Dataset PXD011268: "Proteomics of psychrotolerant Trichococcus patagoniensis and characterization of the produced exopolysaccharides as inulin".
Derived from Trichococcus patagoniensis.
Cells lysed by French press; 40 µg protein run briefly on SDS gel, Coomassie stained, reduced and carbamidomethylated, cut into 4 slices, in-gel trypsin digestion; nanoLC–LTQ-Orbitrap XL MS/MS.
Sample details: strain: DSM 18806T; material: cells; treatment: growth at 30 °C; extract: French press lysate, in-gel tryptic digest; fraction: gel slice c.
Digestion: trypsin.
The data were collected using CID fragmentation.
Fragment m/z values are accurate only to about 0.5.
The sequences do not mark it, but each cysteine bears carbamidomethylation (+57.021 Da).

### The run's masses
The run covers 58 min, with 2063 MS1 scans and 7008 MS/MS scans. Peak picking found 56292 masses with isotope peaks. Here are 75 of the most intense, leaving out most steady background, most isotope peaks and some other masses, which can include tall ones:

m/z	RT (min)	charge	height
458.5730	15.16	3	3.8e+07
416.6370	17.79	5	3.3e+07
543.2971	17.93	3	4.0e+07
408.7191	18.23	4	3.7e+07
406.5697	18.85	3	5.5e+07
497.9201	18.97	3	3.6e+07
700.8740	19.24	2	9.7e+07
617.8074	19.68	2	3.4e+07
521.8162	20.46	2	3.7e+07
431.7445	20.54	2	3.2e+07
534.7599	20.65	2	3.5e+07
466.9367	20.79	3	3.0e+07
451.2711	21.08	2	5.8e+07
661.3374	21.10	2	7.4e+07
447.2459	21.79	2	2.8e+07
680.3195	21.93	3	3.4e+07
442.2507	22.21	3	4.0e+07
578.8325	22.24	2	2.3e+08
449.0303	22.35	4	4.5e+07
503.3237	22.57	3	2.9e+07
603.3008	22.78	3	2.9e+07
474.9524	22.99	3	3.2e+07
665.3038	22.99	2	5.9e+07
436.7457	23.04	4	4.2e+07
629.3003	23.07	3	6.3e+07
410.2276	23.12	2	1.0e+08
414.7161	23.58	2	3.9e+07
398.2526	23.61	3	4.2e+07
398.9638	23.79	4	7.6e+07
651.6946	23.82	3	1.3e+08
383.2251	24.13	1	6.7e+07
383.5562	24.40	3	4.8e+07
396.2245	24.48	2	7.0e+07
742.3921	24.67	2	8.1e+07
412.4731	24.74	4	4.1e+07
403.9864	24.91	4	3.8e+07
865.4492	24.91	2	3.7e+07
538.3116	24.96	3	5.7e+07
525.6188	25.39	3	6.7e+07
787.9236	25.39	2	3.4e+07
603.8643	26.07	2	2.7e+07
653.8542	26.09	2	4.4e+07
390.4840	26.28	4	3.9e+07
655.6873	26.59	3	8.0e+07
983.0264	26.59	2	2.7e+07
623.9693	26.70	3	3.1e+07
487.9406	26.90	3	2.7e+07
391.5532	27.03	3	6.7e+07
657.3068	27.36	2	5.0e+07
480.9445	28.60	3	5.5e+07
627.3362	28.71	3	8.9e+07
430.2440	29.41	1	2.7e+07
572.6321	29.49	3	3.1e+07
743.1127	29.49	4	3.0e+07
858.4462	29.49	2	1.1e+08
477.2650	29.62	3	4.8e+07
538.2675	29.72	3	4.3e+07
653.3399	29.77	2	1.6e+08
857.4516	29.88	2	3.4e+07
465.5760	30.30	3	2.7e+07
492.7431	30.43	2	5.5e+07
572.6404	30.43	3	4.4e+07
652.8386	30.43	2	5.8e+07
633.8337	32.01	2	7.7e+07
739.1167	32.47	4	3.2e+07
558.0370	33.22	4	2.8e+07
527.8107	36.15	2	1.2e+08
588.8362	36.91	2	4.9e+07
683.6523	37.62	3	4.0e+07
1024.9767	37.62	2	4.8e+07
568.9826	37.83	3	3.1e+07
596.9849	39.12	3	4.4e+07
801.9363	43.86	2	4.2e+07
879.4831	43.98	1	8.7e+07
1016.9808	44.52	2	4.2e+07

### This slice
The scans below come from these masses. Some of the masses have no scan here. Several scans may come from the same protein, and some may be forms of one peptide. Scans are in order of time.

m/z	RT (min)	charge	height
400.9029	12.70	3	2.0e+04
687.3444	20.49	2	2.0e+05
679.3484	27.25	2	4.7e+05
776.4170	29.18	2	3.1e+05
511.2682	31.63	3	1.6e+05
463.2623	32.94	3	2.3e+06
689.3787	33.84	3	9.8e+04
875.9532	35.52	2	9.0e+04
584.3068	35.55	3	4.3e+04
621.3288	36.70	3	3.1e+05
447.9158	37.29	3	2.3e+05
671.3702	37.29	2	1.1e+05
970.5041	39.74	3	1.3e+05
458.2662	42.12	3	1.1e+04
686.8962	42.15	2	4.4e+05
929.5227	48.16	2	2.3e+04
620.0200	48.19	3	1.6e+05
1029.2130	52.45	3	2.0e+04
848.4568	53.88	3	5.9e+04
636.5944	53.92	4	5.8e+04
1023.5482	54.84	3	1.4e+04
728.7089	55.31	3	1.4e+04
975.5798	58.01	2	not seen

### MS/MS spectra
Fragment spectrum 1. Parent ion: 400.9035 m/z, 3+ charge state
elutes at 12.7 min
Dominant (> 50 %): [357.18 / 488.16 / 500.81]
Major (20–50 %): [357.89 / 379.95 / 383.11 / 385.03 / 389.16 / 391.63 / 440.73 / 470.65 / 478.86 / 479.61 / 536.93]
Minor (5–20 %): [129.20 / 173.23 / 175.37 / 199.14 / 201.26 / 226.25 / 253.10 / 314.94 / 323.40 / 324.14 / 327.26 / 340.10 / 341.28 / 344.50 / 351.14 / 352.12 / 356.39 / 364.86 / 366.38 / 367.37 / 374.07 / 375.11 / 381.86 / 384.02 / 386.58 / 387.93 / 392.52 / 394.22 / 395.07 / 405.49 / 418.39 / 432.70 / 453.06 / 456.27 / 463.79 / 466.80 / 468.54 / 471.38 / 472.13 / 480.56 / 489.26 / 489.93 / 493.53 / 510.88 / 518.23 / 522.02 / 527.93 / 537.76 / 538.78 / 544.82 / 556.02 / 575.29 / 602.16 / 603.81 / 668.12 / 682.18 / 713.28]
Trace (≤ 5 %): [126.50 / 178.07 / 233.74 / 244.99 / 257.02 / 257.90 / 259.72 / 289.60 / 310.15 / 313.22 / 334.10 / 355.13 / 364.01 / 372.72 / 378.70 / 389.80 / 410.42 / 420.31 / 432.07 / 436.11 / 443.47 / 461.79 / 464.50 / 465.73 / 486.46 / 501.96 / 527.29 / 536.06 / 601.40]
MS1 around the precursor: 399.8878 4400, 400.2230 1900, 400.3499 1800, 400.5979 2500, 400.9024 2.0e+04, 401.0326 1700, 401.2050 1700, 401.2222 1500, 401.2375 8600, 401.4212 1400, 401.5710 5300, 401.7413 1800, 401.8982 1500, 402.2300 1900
ID: KETEPKITVR
Estimated confidence: 95%
Other contenders: nothing close
Protein: Glycosyl transferase family 2 (C8U37_102138, A0A2T5IQD1)
Peak annotations: y3 +TVR (375.11) | y9 2+ (536.93) | b6 2+ or y6 2+ (357.18) | b4 or y4 (488.16) | precursor-H2O 3+ (395.07)

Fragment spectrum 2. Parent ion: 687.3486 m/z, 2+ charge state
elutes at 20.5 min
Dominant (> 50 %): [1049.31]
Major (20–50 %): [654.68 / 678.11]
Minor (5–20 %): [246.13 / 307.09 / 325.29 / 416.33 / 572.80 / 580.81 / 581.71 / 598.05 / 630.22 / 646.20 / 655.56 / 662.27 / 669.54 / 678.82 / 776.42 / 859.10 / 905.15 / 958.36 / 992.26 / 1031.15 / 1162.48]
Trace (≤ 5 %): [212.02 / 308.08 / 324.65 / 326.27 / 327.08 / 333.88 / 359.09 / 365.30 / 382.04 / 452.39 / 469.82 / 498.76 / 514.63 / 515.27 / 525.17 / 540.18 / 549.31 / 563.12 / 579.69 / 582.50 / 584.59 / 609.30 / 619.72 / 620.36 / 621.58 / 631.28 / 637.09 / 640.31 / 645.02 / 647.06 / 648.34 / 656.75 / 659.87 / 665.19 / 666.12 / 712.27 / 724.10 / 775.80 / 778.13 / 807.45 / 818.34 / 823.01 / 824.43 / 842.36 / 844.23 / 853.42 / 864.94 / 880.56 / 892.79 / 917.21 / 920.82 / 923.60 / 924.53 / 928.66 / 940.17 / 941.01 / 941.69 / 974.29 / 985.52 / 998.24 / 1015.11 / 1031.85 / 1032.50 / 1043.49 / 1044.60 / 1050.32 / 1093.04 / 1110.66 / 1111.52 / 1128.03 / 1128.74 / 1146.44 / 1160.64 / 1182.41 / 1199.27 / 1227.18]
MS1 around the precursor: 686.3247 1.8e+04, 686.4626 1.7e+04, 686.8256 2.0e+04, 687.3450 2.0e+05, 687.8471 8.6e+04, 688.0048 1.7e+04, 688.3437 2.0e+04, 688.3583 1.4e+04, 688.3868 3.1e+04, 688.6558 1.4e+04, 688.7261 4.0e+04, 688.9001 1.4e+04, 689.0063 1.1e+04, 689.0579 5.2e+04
ID: NPIGSENM[+15.9949]VGLAR
Estimated confidence: 99%
Other contenders: nothing close
Protein: Adenylosuccinate lyase (C8U37_11340, A0A2T5IIG7)
Peak annotations: y2 +AR (246.13) | y3 +L (359.09) | y4 +G (416.33) | y5 +V (515.27) | y6 +M[+15.9949] (662.27) | y7 +N (776.42) | y8 +E (905.15) | y9 +S (992.26) | y10 +G (1049.31) | y10 2+ (525.17) | y11 +I (1162.48) | y11 2+ (581.71) | y12 2+ +P (630.22) | b3 +NPI (325.29) | b4 +G (382.04) | b6 +SE (598.05) | b7 +N (712.27) | b8 +M[+15.9949] (859.10) | b9 +V (958.36) | y9-H2O (974.29) | y10-NH3 (1032.50) | b3-H2O (307.09) | b11-NH3 (1111.52) | precursor-H2O 2+ (678.11) | y10 isotope (1050.32)

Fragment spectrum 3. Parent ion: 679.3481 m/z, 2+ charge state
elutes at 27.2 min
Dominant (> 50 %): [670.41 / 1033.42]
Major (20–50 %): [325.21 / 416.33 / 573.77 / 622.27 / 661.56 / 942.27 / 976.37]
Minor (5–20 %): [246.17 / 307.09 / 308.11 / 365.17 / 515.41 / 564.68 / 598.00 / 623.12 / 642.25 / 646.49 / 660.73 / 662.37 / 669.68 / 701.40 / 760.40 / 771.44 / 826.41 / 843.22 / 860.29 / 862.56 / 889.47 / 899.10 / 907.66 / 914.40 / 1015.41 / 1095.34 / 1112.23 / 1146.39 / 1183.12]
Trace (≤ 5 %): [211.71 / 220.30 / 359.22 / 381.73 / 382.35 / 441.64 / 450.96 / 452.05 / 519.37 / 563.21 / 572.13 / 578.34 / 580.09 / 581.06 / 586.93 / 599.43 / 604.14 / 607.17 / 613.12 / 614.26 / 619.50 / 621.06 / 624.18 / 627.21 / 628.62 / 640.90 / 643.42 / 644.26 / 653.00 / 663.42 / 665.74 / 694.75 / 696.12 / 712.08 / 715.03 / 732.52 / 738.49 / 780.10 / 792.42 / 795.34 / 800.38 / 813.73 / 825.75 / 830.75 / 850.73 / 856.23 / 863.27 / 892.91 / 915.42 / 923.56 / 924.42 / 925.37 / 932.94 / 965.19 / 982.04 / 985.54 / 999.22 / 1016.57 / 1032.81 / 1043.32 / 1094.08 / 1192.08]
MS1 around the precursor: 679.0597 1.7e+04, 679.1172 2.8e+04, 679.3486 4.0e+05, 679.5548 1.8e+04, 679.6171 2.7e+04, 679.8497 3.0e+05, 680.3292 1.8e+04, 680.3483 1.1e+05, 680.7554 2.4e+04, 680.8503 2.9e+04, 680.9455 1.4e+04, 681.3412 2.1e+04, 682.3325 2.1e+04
Compared with scan 2, this peptide measures about 16.00 Da lighter. Recurring here: scan 2's b3, b6, y2, y3, y4 and y5. Shifted by that mass: that scan's b8 to 843.22, b9 to 942.27, y7 to 760.40, y8 to 889.47, y9 to 976.37.
ID: NPIGSENMVGLAR
Estimated confidence: 99%
Other contenders: nothing close
Protein: Adenylosuccinate lyase (C8U37_11340, A0A2T5IIG7)
Peak annotations: y2 +AR (246.17) | y3 +L (359.22) | y4 +G (416.33) | y5 +V (515.41) | y7 +NM (760.40) | y8 +E (889.47) | y9 +S (976.37) | y10 +G (1033.42) | y11 +I (1146.39) | y11 2+ (573.77) | y12 2+ +P (622.27) | b3 +NPI (325.21) | b6 +GSE (598.00) | b8 +NM (843.22) | b9 +V (942.27) | b10 +G (999.22) | b11 +L (1112.23) | y10-H2O (1015.41) | y11-H2O 2+ (564.68) | b3-H2O (307.09) | b3-NH3 (308.11) | b4-NH3 (365.17) | b6-H2O (580.09) | b9-H2O (924.42) | b11-NH3 (1095.34) | precursor-H2O 2+ (670.41) | y10-H2O isotope (1016.57)

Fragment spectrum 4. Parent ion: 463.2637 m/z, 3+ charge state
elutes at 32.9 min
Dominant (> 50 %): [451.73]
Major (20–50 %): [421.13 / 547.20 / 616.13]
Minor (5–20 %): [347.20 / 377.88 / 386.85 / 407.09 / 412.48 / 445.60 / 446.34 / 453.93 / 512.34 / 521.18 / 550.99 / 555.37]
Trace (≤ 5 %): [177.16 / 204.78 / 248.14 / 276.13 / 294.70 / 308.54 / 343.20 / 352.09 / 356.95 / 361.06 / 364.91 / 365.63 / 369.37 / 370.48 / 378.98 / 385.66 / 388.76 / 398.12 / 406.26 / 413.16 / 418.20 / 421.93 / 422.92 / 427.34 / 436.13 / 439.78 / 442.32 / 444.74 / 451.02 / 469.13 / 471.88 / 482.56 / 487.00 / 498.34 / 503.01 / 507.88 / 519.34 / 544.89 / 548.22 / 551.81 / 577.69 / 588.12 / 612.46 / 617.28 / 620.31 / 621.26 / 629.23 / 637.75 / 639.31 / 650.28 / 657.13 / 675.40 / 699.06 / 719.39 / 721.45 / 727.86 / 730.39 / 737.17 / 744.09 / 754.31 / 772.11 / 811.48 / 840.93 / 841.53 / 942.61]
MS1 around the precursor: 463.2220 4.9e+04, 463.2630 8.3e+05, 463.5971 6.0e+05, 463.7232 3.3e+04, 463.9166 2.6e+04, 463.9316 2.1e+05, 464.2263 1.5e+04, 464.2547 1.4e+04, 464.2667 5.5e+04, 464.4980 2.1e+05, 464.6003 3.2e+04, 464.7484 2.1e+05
ID: LFHFAPQTVISK
Estimated confidence: 99%
Other contenders: nothing close
Protein: Glycosyl transferase family 2 (C8U37_102138, A0A2T5IQD1)
Peak annotations: y3 +ISK (347.20) | y4 +V (446.34) | y5 +T (547.20) | y6 +Q (675.40) | y7 2+ +P (386.85) | b3 +LFH (398.12) | b5 +FA (616.13) | b7 +PQ (841.53) | b7 2+ (421.13) | b8 2+ +T (471.88) | b9 2+ +V (521.18) | y7-H2O 2+ (377.88) | y10-H2O 2+ (555.37) | y5 isotope (548.22) | b5 isotope (617.28)

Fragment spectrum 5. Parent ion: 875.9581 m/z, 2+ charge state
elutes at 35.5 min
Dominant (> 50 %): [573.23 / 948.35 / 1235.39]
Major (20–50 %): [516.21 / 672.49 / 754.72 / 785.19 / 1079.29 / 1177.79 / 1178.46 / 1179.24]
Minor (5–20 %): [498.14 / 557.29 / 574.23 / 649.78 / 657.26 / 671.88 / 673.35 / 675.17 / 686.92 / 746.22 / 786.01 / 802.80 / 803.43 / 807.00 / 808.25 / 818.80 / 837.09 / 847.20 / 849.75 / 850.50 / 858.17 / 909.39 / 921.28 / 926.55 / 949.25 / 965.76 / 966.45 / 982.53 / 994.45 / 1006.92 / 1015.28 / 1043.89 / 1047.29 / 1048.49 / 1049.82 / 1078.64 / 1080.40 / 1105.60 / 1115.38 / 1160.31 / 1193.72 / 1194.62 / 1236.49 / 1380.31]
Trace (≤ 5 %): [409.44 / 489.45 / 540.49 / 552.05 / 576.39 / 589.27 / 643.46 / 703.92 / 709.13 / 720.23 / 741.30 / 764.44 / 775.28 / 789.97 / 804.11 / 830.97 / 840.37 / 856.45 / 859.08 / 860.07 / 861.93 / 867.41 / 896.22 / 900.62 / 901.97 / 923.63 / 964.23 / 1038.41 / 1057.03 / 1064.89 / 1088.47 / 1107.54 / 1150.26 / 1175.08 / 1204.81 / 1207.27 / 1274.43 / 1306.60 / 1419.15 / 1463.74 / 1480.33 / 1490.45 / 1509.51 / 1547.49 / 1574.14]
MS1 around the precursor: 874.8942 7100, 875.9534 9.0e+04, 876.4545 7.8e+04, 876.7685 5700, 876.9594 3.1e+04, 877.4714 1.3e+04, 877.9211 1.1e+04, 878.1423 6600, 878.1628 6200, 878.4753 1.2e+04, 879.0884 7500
ID: IEQGEFVYIVGPSGAGK
Estimated confidence: 99%
Other contenders: nothing close
Protein: Cell division ATP-binding protein FtsE (ftsE, A0A2T5IMJ0)
Peak annotations: y6 (516.21) | y7 +G (573.23) | y8 +V (672.49) | y9 +I (785.19) | y10 +Y (948.35) | y11 +V (1047.29) | y15 2+ (754.72) | b5 (557.29) | b7 +FV (803.43) | b8 +Y (966.45) | b9 +I (1079.29) | b10 +V (1178.46) | b11 +G (1235.39) | b15 (1547.49) | y6-H2O (498.14) | y13-NH3 (1306.60) | b10-H2O (1160.31) | a7 (775.28) | y7 isotope (574.23) | y8 isotope (673.35) | y9 isotope (786.01) | y11 isotope (1048.49) | b9 isotope (1080.40) | b11 isotope (1236.49)

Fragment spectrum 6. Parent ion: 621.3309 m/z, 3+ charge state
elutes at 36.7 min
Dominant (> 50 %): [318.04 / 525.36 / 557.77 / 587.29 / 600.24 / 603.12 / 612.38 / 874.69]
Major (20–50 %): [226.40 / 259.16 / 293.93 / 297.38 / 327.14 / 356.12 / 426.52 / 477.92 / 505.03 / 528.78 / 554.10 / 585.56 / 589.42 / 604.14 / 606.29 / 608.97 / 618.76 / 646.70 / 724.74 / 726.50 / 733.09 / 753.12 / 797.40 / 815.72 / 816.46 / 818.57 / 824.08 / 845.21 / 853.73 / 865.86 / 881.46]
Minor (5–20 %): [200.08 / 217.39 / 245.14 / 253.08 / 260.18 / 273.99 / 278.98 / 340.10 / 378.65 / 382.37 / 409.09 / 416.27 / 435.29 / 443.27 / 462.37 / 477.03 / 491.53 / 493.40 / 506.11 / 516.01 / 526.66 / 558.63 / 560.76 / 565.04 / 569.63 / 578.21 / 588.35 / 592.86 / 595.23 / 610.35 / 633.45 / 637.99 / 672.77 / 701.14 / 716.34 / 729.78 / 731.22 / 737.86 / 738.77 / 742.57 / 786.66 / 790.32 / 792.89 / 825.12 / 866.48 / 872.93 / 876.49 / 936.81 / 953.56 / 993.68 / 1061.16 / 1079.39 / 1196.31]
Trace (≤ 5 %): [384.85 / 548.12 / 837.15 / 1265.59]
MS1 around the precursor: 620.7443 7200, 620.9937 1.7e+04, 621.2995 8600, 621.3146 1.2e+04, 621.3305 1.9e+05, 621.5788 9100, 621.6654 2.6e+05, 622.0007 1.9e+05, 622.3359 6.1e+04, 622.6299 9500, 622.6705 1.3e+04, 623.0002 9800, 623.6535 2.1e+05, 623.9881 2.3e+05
ID: no peptide assigned

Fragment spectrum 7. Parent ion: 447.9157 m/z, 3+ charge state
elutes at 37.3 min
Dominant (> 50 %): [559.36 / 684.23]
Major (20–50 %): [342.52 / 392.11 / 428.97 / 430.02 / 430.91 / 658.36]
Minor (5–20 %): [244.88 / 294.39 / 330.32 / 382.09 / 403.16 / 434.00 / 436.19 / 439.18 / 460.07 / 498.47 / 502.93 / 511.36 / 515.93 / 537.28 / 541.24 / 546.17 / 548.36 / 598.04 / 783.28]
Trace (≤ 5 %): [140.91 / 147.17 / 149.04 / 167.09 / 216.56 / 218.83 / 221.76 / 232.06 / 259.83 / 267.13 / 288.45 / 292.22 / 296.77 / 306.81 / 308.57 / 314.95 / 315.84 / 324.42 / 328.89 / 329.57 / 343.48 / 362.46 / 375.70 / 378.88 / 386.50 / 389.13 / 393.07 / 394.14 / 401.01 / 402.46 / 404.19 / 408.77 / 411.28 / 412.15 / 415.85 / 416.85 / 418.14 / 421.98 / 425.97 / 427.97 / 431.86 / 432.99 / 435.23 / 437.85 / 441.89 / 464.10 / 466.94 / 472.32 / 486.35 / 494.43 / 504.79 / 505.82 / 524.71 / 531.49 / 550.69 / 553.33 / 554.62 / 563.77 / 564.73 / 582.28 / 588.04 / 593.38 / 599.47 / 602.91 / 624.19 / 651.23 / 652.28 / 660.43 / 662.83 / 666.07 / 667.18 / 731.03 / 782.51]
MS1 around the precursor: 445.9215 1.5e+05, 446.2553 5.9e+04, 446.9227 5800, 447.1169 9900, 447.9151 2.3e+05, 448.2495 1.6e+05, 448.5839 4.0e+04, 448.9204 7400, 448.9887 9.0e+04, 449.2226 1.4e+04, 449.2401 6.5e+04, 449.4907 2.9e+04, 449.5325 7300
ID: RFVGVVFQDFK
Estimated confidence: 99%
Other contenders: nothing close
Protein: Cell division ATP-binding protein FtsE (ftsE, A0A2T5IMJ0)
Peak annotations: y4 (537.28) | y5 +F (684.23) | y5 2+ (342.52) | y6 +V (783.28) | b4 (460.07) | b5 +V (559.36) | b6 +V (658.36) | b10 2+ (598.04) | b9-H2O 2+ (515.93) | y6 2+ or y3-NH3 (392.11)

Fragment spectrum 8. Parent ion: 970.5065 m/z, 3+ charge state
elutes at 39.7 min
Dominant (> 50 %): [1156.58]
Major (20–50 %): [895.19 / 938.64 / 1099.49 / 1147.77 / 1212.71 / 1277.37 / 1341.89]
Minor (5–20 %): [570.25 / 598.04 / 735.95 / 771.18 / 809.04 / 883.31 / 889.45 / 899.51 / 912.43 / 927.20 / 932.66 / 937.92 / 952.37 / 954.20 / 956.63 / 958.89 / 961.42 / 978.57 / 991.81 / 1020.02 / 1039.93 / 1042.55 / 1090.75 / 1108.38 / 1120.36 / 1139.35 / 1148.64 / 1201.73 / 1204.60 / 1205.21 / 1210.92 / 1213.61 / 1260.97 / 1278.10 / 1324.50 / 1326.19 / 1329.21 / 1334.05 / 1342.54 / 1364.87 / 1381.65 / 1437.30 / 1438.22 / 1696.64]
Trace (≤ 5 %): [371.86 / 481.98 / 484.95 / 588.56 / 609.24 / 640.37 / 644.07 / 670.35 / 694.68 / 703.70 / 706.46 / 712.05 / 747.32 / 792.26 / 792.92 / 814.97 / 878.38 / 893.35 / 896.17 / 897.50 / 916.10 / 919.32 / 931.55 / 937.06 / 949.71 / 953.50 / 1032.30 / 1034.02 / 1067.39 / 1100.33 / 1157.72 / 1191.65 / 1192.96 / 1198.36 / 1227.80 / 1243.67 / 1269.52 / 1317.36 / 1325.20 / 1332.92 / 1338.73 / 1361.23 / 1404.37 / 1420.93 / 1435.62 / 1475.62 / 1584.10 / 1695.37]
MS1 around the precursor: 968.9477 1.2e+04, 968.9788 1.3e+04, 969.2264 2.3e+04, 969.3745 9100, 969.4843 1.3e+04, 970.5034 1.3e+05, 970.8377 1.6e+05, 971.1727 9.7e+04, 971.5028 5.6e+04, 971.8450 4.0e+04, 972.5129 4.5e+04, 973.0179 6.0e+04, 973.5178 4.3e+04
ID: ILEEINNQGTTILMATHNSQIVNDIK
Estimated confidence: 99%
Other contenders: nothing close
Protein: Cell division ATP-binding protein FtsE (ftsE, A0A2T5IMJ0)
Peak annotations: y13 2+ (735.95) | y18 2+ (978.57) | y19 2+ +Q (1042.55) | y20 2+ +N (1099.49) | y21 2+ +N (1156.58) | y23 2+ +EI (1278.10) | y24 2+ +E (1342.54) | y24 3+ (895.19) | y21-H2O 2+ (1147.77) | y16 2+ or y8-NH3 (899.51) | y22-NH3 2+ or y22-H2O 2+ (1204.60)

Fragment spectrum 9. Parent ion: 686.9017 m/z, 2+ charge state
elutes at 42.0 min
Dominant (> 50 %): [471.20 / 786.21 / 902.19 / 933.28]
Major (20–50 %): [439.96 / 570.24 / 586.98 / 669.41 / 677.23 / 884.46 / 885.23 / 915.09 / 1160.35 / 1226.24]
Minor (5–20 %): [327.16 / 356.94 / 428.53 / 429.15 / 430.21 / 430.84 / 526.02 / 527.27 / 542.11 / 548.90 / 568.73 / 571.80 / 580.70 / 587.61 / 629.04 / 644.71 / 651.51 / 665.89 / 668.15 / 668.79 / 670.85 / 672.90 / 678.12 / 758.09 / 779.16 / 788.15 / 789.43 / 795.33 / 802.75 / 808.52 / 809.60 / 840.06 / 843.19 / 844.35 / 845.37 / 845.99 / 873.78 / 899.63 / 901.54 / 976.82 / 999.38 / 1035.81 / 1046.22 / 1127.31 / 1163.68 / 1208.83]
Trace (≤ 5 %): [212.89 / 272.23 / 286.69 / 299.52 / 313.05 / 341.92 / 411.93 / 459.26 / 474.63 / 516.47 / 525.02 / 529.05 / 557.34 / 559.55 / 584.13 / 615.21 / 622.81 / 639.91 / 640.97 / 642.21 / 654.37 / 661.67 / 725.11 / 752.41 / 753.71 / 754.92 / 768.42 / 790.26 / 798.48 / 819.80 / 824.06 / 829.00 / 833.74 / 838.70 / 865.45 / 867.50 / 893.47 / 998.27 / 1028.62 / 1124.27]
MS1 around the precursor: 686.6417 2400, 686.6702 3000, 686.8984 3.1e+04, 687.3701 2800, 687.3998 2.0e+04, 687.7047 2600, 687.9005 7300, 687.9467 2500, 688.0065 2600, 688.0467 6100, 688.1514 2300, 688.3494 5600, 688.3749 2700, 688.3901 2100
ID: VINLFTDVPQVK
Estimated confidence: 99%
Other contenders: nothing close
Protein: ABC-2 type transport system permease protein (C8U37_10141, A0A2T5IQU4)
Peak annotations: y4 (471.20) | y7 +TDV (786.21) | y8 +F (933.28) | y9 +L (1046.22) | y10 +N (1160.35) | y10 2+ (580.70) | b2 +VI (212.89) | b3 +N (327.16) | b4 +L (439.96) | b5 +F (586.98) | b8 +TDV (902.19) | b9 +P (999.38) | b10 +Q (1127.31) | b11 +V (1226.24) | y3-NH3 (356.94) | y6-NH3 (668.15) | y10-H2O 2+ (571.80) | b8-NH3 (885.23) | y5 or b5-NH3 (570.24)

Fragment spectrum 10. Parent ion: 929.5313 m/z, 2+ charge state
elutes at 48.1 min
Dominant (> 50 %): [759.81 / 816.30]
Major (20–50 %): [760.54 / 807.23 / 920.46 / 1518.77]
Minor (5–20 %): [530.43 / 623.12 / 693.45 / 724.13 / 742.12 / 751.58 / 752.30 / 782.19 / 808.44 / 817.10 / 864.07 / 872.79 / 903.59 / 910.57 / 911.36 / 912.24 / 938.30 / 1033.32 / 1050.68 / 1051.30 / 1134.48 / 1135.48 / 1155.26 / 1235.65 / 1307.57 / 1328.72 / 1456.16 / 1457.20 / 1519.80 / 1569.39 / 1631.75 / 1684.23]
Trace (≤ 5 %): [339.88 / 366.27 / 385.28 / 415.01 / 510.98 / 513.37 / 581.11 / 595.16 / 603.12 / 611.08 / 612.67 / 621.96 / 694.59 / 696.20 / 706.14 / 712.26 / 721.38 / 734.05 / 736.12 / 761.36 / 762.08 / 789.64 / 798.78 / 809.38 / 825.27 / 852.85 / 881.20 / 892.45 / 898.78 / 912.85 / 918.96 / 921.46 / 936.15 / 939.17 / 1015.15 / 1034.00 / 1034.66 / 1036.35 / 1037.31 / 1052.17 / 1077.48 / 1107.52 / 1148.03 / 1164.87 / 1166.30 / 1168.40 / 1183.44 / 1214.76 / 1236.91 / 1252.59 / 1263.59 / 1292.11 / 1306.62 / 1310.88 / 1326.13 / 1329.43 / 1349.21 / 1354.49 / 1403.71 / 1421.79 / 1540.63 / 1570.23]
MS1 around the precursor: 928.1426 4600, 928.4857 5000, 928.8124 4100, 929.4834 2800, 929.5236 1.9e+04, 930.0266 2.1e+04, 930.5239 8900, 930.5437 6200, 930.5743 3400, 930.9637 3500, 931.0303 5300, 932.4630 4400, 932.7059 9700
ID: IILPDATTLLNYQLNR
Estimated confidence: 99%
Other contenders: nothing close
Protein: Adenylosuccinate lyase (C8U37_11340, A0A2T5IIG7)
Peak annotations: y5 (693.45) | y6 +N (807.23) | y8 +LL (1033.32) | y9 +T (1134.48) | y10 +T (1235.65) | y11 +A (1306.62) | y13 +PD (1518.77) | y13 2+ (759.81) | y14 +L (1631.75) | y14 2+ (816.30) | b6 (623.12) | b8 +TT (825.27) | b9 +L (938.30) | b10 +L (1051.30) | b12 +NY (1328.72) | y12-H2O (1403.71) | b7-H2O (706.14) | a6 (595.16) | a7 (696.20) | y5 isotope (694.59) | b9 isotope (939.17) | b10 isotope (1052.17) | y9 isotope (1135.48) | y13 isotope (1519.80)

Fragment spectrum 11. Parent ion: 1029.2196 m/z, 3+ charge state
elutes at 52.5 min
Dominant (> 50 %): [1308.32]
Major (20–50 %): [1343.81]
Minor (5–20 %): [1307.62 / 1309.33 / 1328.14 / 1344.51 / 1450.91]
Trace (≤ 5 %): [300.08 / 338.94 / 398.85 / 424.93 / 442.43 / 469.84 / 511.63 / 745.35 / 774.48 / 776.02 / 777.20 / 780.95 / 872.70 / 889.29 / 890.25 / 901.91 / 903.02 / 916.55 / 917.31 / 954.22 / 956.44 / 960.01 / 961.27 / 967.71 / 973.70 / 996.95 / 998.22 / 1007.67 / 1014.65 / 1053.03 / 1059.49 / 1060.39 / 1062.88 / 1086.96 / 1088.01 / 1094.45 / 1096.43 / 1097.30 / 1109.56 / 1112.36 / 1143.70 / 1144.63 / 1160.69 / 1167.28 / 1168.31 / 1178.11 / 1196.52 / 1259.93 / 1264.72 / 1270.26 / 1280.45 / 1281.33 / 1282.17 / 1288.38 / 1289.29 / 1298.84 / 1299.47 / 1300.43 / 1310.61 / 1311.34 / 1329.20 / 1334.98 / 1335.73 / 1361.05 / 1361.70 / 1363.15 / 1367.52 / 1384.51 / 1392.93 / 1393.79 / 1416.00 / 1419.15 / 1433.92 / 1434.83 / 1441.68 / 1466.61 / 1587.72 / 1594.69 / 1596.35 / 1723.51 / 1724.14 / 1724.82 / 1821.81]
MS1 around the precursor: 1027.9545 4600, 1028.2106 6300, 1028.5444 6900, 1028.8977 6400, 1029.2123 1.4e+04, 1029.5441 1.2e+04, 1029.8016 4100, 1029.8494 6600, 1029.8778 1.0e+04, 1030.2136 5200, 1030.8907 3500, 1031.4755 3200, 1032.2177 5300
ID: LADVAPTMLDLLNVEKPAEM[+15.9949]TGESLIVKA isolated at M+1
Estimated confidence: 90%
Other contenders: nothing close
Protein: 2,3-bisphosphoglycerate-independent phosphoglycerate mutase (gpmI, A0A2T5IN72)
Peak annotations: y14 2+ (745.35) | y17 2+ +NVE (916.55) | y21 2+ (1143.70) | y23 2+ +TM (1259.93) | y24 2+ +P (1308.32) | y24 3+ (872.70) | y25 2+ +A (1343.81) | y27 2+ +DV (1450.91) | y27 3+ (967.71) | b25 2+ (1328.14)

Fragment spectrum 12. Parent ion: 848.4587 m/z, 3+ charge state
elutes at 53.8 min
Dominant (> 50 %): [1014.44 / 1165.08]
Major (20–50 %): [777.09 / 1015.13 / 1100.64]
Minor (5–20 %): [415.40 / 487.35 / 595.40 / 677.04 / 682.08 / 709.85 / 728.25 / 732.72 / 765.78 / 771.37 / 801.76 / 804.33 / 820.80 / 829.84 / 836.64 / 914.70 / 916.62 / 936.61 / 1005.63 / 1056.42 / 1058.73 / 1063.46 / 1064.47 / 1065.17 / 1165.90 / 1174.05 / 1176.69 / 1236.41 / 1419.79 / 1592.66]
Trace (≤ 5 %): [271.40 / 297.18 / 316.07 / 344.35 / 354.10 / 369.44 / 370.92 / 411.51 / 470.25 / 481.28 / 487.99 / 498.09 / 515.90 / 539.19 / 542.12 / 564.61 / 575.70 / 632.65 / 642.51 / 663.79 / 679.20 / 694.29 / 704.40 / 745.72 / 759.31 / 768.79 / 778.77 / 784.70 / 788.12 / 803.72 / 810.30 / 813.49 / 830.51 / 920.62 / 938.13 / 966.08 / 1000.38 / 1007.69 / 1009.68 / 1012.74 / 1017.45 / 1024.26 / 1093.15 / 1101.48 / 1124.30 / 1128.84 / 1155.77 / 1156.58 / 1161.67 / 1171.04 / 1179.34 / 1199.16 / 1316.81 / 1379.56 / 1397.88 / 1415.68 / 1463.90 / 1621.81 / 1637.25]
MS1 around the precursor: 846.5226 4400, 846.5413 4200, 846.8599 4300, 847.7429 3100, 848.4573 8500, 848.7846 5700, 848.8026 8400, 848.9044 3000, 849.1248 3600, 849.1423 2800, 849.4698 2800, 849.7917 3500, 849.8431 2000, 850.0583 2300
ID: DVEATPVLLDAKDFDEVLKQLGK
Estimated confidence: 99%
Other contenders: nothing close
Protein: Large ribosomal subunit protein bL25 (rplY, A0A2T5IE17)
Peak annotations: y8 (914.70) | y10 +FD (1176.69) | y12 +KD (1419.79) | y14 2+ +DA (803.72) | y16 2+ +LL (916.62) | y17 2+ +V (966.08) | y18 2+ +P (1014.44) | y19 2+ +T (1065.17) | y20 2+ +A (1100.64) | y21 2+ +E (1165.08) | y21 3+ (777.09) | y18-H2O 2+ (1005.63) | y20-H2O 3+ (728.25) | b6-H2O (595.40) | a3 (316.07) | y19-H2O 2+ or y19-NH3 2+ (1056.42)

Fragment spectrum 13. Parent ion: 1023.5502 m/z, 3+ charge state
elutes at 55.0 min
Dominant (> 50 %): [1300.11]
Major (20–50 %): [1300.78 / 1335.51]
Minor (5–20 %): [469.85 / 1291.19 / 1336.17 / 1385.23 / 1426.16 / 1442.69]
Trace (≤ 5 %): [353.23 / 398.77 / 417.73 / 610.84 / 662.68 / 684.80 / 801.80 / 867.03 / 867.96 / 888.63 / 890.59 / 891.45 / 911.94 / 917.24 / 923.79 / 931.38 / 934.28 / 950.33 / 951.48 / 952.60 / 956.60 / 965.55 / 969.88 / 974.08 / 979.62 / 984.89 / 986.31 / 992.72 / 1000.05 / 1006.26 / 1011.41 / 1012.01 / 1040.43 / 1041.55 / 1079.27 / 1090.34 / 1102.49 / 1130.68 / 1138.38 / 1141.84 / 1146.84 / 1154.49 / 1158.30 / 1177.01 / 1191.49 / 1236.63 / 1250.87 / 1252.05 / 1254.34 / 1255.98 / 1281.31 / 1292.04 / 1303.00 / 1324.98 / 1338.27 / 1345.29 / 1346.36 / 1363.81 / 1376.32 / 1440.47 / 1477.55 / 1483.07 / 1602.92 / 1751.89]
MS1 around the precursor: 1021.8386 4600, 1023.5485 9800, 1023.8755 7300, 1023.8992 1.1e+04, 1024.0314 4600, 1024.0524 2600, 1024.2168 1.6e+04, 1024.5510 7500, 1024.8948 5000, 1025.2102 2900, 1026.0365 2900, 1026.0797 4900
ID: LADVAPTMLDLLNVEKPAEMTGESLIVKA
Estimated confidence: 90%
Other contenders: nothing close
Protein: 2,3-bisphosphoglycerate-independent phosphoglycerate mutase (gpmI, A0A2T5IN72)
Peak annotations: y20 2+ (1079.27) | y23 2+ +TML (1252.05) | y24 2+ +P (1300.11) | y25 2+ +A (1335.51) | y26 2+ +V (1385.23) | y27 2+ +D (1442.69) | b19 2+ (1011.41) | b27 2+ (1426.16) | y24-H2O 2+ (1291.19) | y26-H2O 2+ (1376.32)

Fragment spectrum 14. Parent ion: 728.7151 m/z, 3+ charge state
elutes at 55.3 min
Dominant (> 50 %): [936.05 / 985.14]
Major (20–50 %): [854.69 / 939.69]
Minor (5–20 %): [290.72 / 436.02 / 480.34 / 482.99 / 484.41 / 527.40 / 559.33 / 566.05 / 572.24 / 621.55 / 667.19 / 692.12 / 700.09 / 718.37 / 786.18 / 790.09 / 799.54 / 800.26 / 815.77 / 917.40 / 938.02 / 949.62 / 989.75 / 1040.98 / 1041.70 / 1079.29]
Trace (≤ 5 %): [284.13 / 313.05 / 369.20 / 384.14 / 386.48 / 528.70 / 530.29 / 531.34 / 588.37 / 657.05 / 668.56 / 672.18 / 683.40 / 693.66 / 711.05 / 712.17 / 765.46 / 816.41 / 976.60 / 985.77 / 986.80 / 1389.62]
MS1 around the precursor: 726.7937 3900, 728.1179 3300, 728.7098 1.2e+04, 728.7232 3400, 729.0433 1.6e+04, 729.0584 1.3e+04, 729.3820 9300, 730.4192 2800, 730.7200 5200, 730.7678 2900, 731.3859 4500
ID: LTVYENIAYAMEVVEKSPK
Estimated confidence: 90%
Other contenders: nothing close
Protein: Cell division ATP-binding protein FtsE (ftsE, A0A2T5IMJ0)
Peak annotations: y10 2+ (559.33) | y16 2+ (936.05) | y17 2+ +V (985.14) | b12 2+ (700.09) | y17-H2O 2+ (976.60) | b7-NH3 (816.41) | y14 2+ or b14-H2O 2+ (790.09) | y15 2+ or b15-H2O 2+ (854.69)

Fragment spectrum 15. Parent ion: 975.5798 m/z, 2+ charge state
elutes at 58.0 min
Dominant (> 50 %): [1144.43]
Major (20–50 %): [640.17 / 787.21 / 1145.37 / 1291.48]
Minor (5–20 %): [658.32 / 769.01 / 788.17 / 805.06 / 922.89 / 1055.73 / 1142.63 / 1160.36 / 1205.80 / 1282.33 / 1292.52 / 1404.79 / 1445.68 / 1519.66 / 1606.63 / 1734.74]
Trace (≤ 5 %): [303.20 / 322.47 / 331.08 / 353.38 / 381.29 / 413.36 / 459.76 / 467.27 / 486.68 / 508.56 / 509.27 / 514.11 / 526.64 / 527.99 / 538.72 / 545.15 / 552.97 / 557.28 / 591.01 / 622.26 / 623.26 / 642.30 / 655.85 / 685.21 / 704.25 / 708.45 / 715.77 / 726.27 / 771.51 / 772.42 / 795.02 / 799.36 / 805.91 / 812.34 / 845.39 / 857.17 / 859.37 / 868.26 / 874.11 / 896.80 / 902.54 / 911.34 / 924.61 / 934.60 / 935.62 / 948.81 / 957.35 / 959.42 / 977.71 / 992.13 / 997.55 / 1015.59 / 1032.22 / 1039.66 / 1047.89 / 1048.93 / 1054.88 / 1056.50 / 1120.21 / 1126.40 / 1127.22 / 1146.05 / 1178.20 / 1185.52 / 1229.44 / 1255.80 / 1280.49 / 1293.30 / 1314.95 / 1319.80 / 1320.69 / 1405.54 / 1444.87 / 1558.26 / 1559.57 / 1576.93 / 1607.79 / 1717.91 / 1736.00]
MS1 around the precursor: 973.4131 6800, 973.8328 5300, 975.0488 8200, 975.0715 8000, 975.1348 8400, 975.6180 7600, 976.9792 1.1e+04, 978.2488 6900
ID: TIGASDLFPIYATLILLK isolated at M+1
Estimated confidence: 99%
Other contenders: nothing close
Protein: ABC-2 type transport system permease protein (C8U37_10141, A0A2T5IQU4)
Peak annotations: y10 (1144.43) | y11 +F (1291.48) | y12 +L (1404.79) | y13 +D (1519.66) | y14 +S (1606.63) | y16 +GA (1734.74) | b7 (658.32) | b8 +F (805.06) | b11 +PIY (1178.20) | y10-H2O (1126.40) | b7-H2O (640.17) | b8-H2O (787.21) | b11-H2O (1160.36) | b8-H2O isotope (788.17) | b8 isotope (805.91) | y10-H2O isotope (1127.22) | y10 isotope (1145.37) | y11 isotope (1292.52) | y14 isotope (1607.79)

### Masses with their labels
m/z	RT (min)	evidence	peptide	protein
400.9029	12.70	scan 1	KETEPKITVR	Glycosyl transferase family 2 (A0A2T5IQD1)
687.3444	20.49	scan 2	NPIGSENM[+15.9949]VGLAR	Adenylosuccinate lyase (A0A2T5IIG7)
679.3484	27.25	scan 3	NPIGSENMVGLAR	Adenylosuccinate lyase (A0A2T5IIG7)
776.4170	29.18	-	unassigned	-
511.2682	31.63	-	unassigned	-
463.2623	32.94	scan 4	LFHFAPQTVISK	Glycosyl transferase family 2 (A0A2T5IQD1)
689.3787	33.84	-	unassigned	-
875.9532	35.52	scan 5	IEQGEFVYIVGPSGAGK	ftsE
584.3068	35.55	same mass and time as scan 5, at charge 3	IEQGEFVYIVGPSGAGK	ftsE
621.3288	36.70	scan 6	unassigned	-
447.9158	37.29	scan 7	RFVGVVFQDFK	ftsE
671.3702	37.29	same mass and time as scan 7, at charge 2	RFVGVVFQDFK	ftsE
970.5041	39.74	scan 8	ILEEINNQGTTILMATHNSQIVNDIK	ftsE
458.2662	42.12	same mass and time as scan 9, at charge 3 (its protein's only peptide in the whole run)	VINLFTDVPQVK	ABC-2 type transport system permease protein (A0A2T5IQU4) (rests on one peptide)
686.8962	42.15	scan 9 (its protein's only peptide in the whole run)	VINLFTDVPQVK	ABC-2 type transport system permease protein (A0A2T5IQU4) (rests on one peptide)
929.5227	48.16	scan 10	IILPDATTLLNYQLNR	Adenylosuccinate lyase (A0A2T5IIG7)
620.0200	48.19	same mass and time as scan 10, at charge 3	IILPDATTLLNYQLNR	Adenylosuccinate lyase (A0A2T5IIG7)
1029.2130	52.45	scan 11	LADVAPTMLDLLNVEKPAEM[+15.9949]TGESLIVKA isolated at M+1	gpmI
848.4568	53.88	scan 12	DVEATPVLLDAKDFDEVLKQLGK	rplY
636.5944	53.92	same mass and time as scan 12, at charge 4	DVEATPVLLDAKDFDEVLKQLGK	rplY
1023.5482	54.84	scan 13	LADVAPTMLDLLNVEKPAEMTGESLIVKA	gpmI
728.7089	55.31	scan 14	LTVYENIAYAMEVVEKSPK	ftsE
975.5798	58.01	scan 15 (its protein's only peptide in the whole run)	TIGASDLFPIYATLILLK isolated at M+1	ABC-2 type transport system permease protein (A0A2T5IQU4) (rests on one peptide)

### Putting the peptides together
- Scans 1 and 4: 2 peptides of Glycosyl transferase family 2 (C8U37_102138, A0A2T5IQD1). These scans cover residues 192-203 and 272-281 of its 324 residues.
- Scans 2, 3 and 10: 2 peptides of Adenylosuccinate lyase (C8U37_11340, A0A2T5IIG7). These scans cover residues 270-282 and 311-326 of its 432 residues.
- Scans 5, 7, 8 and 14: 4 peptides of Cell division ATP-binding protein FtsE (ftsE, A0A2T5IMJ0). These scans cover residues 25-41, 79-89, 94-112 and 179-204 of its 228 residues.
- Scans 9 and 15: 2 peptides of ABC-2 type transport system permease protein (C8U37_10141, A0A2T5IQU4). These scans cover residues 130-147 and 237-248 of its 410 residues.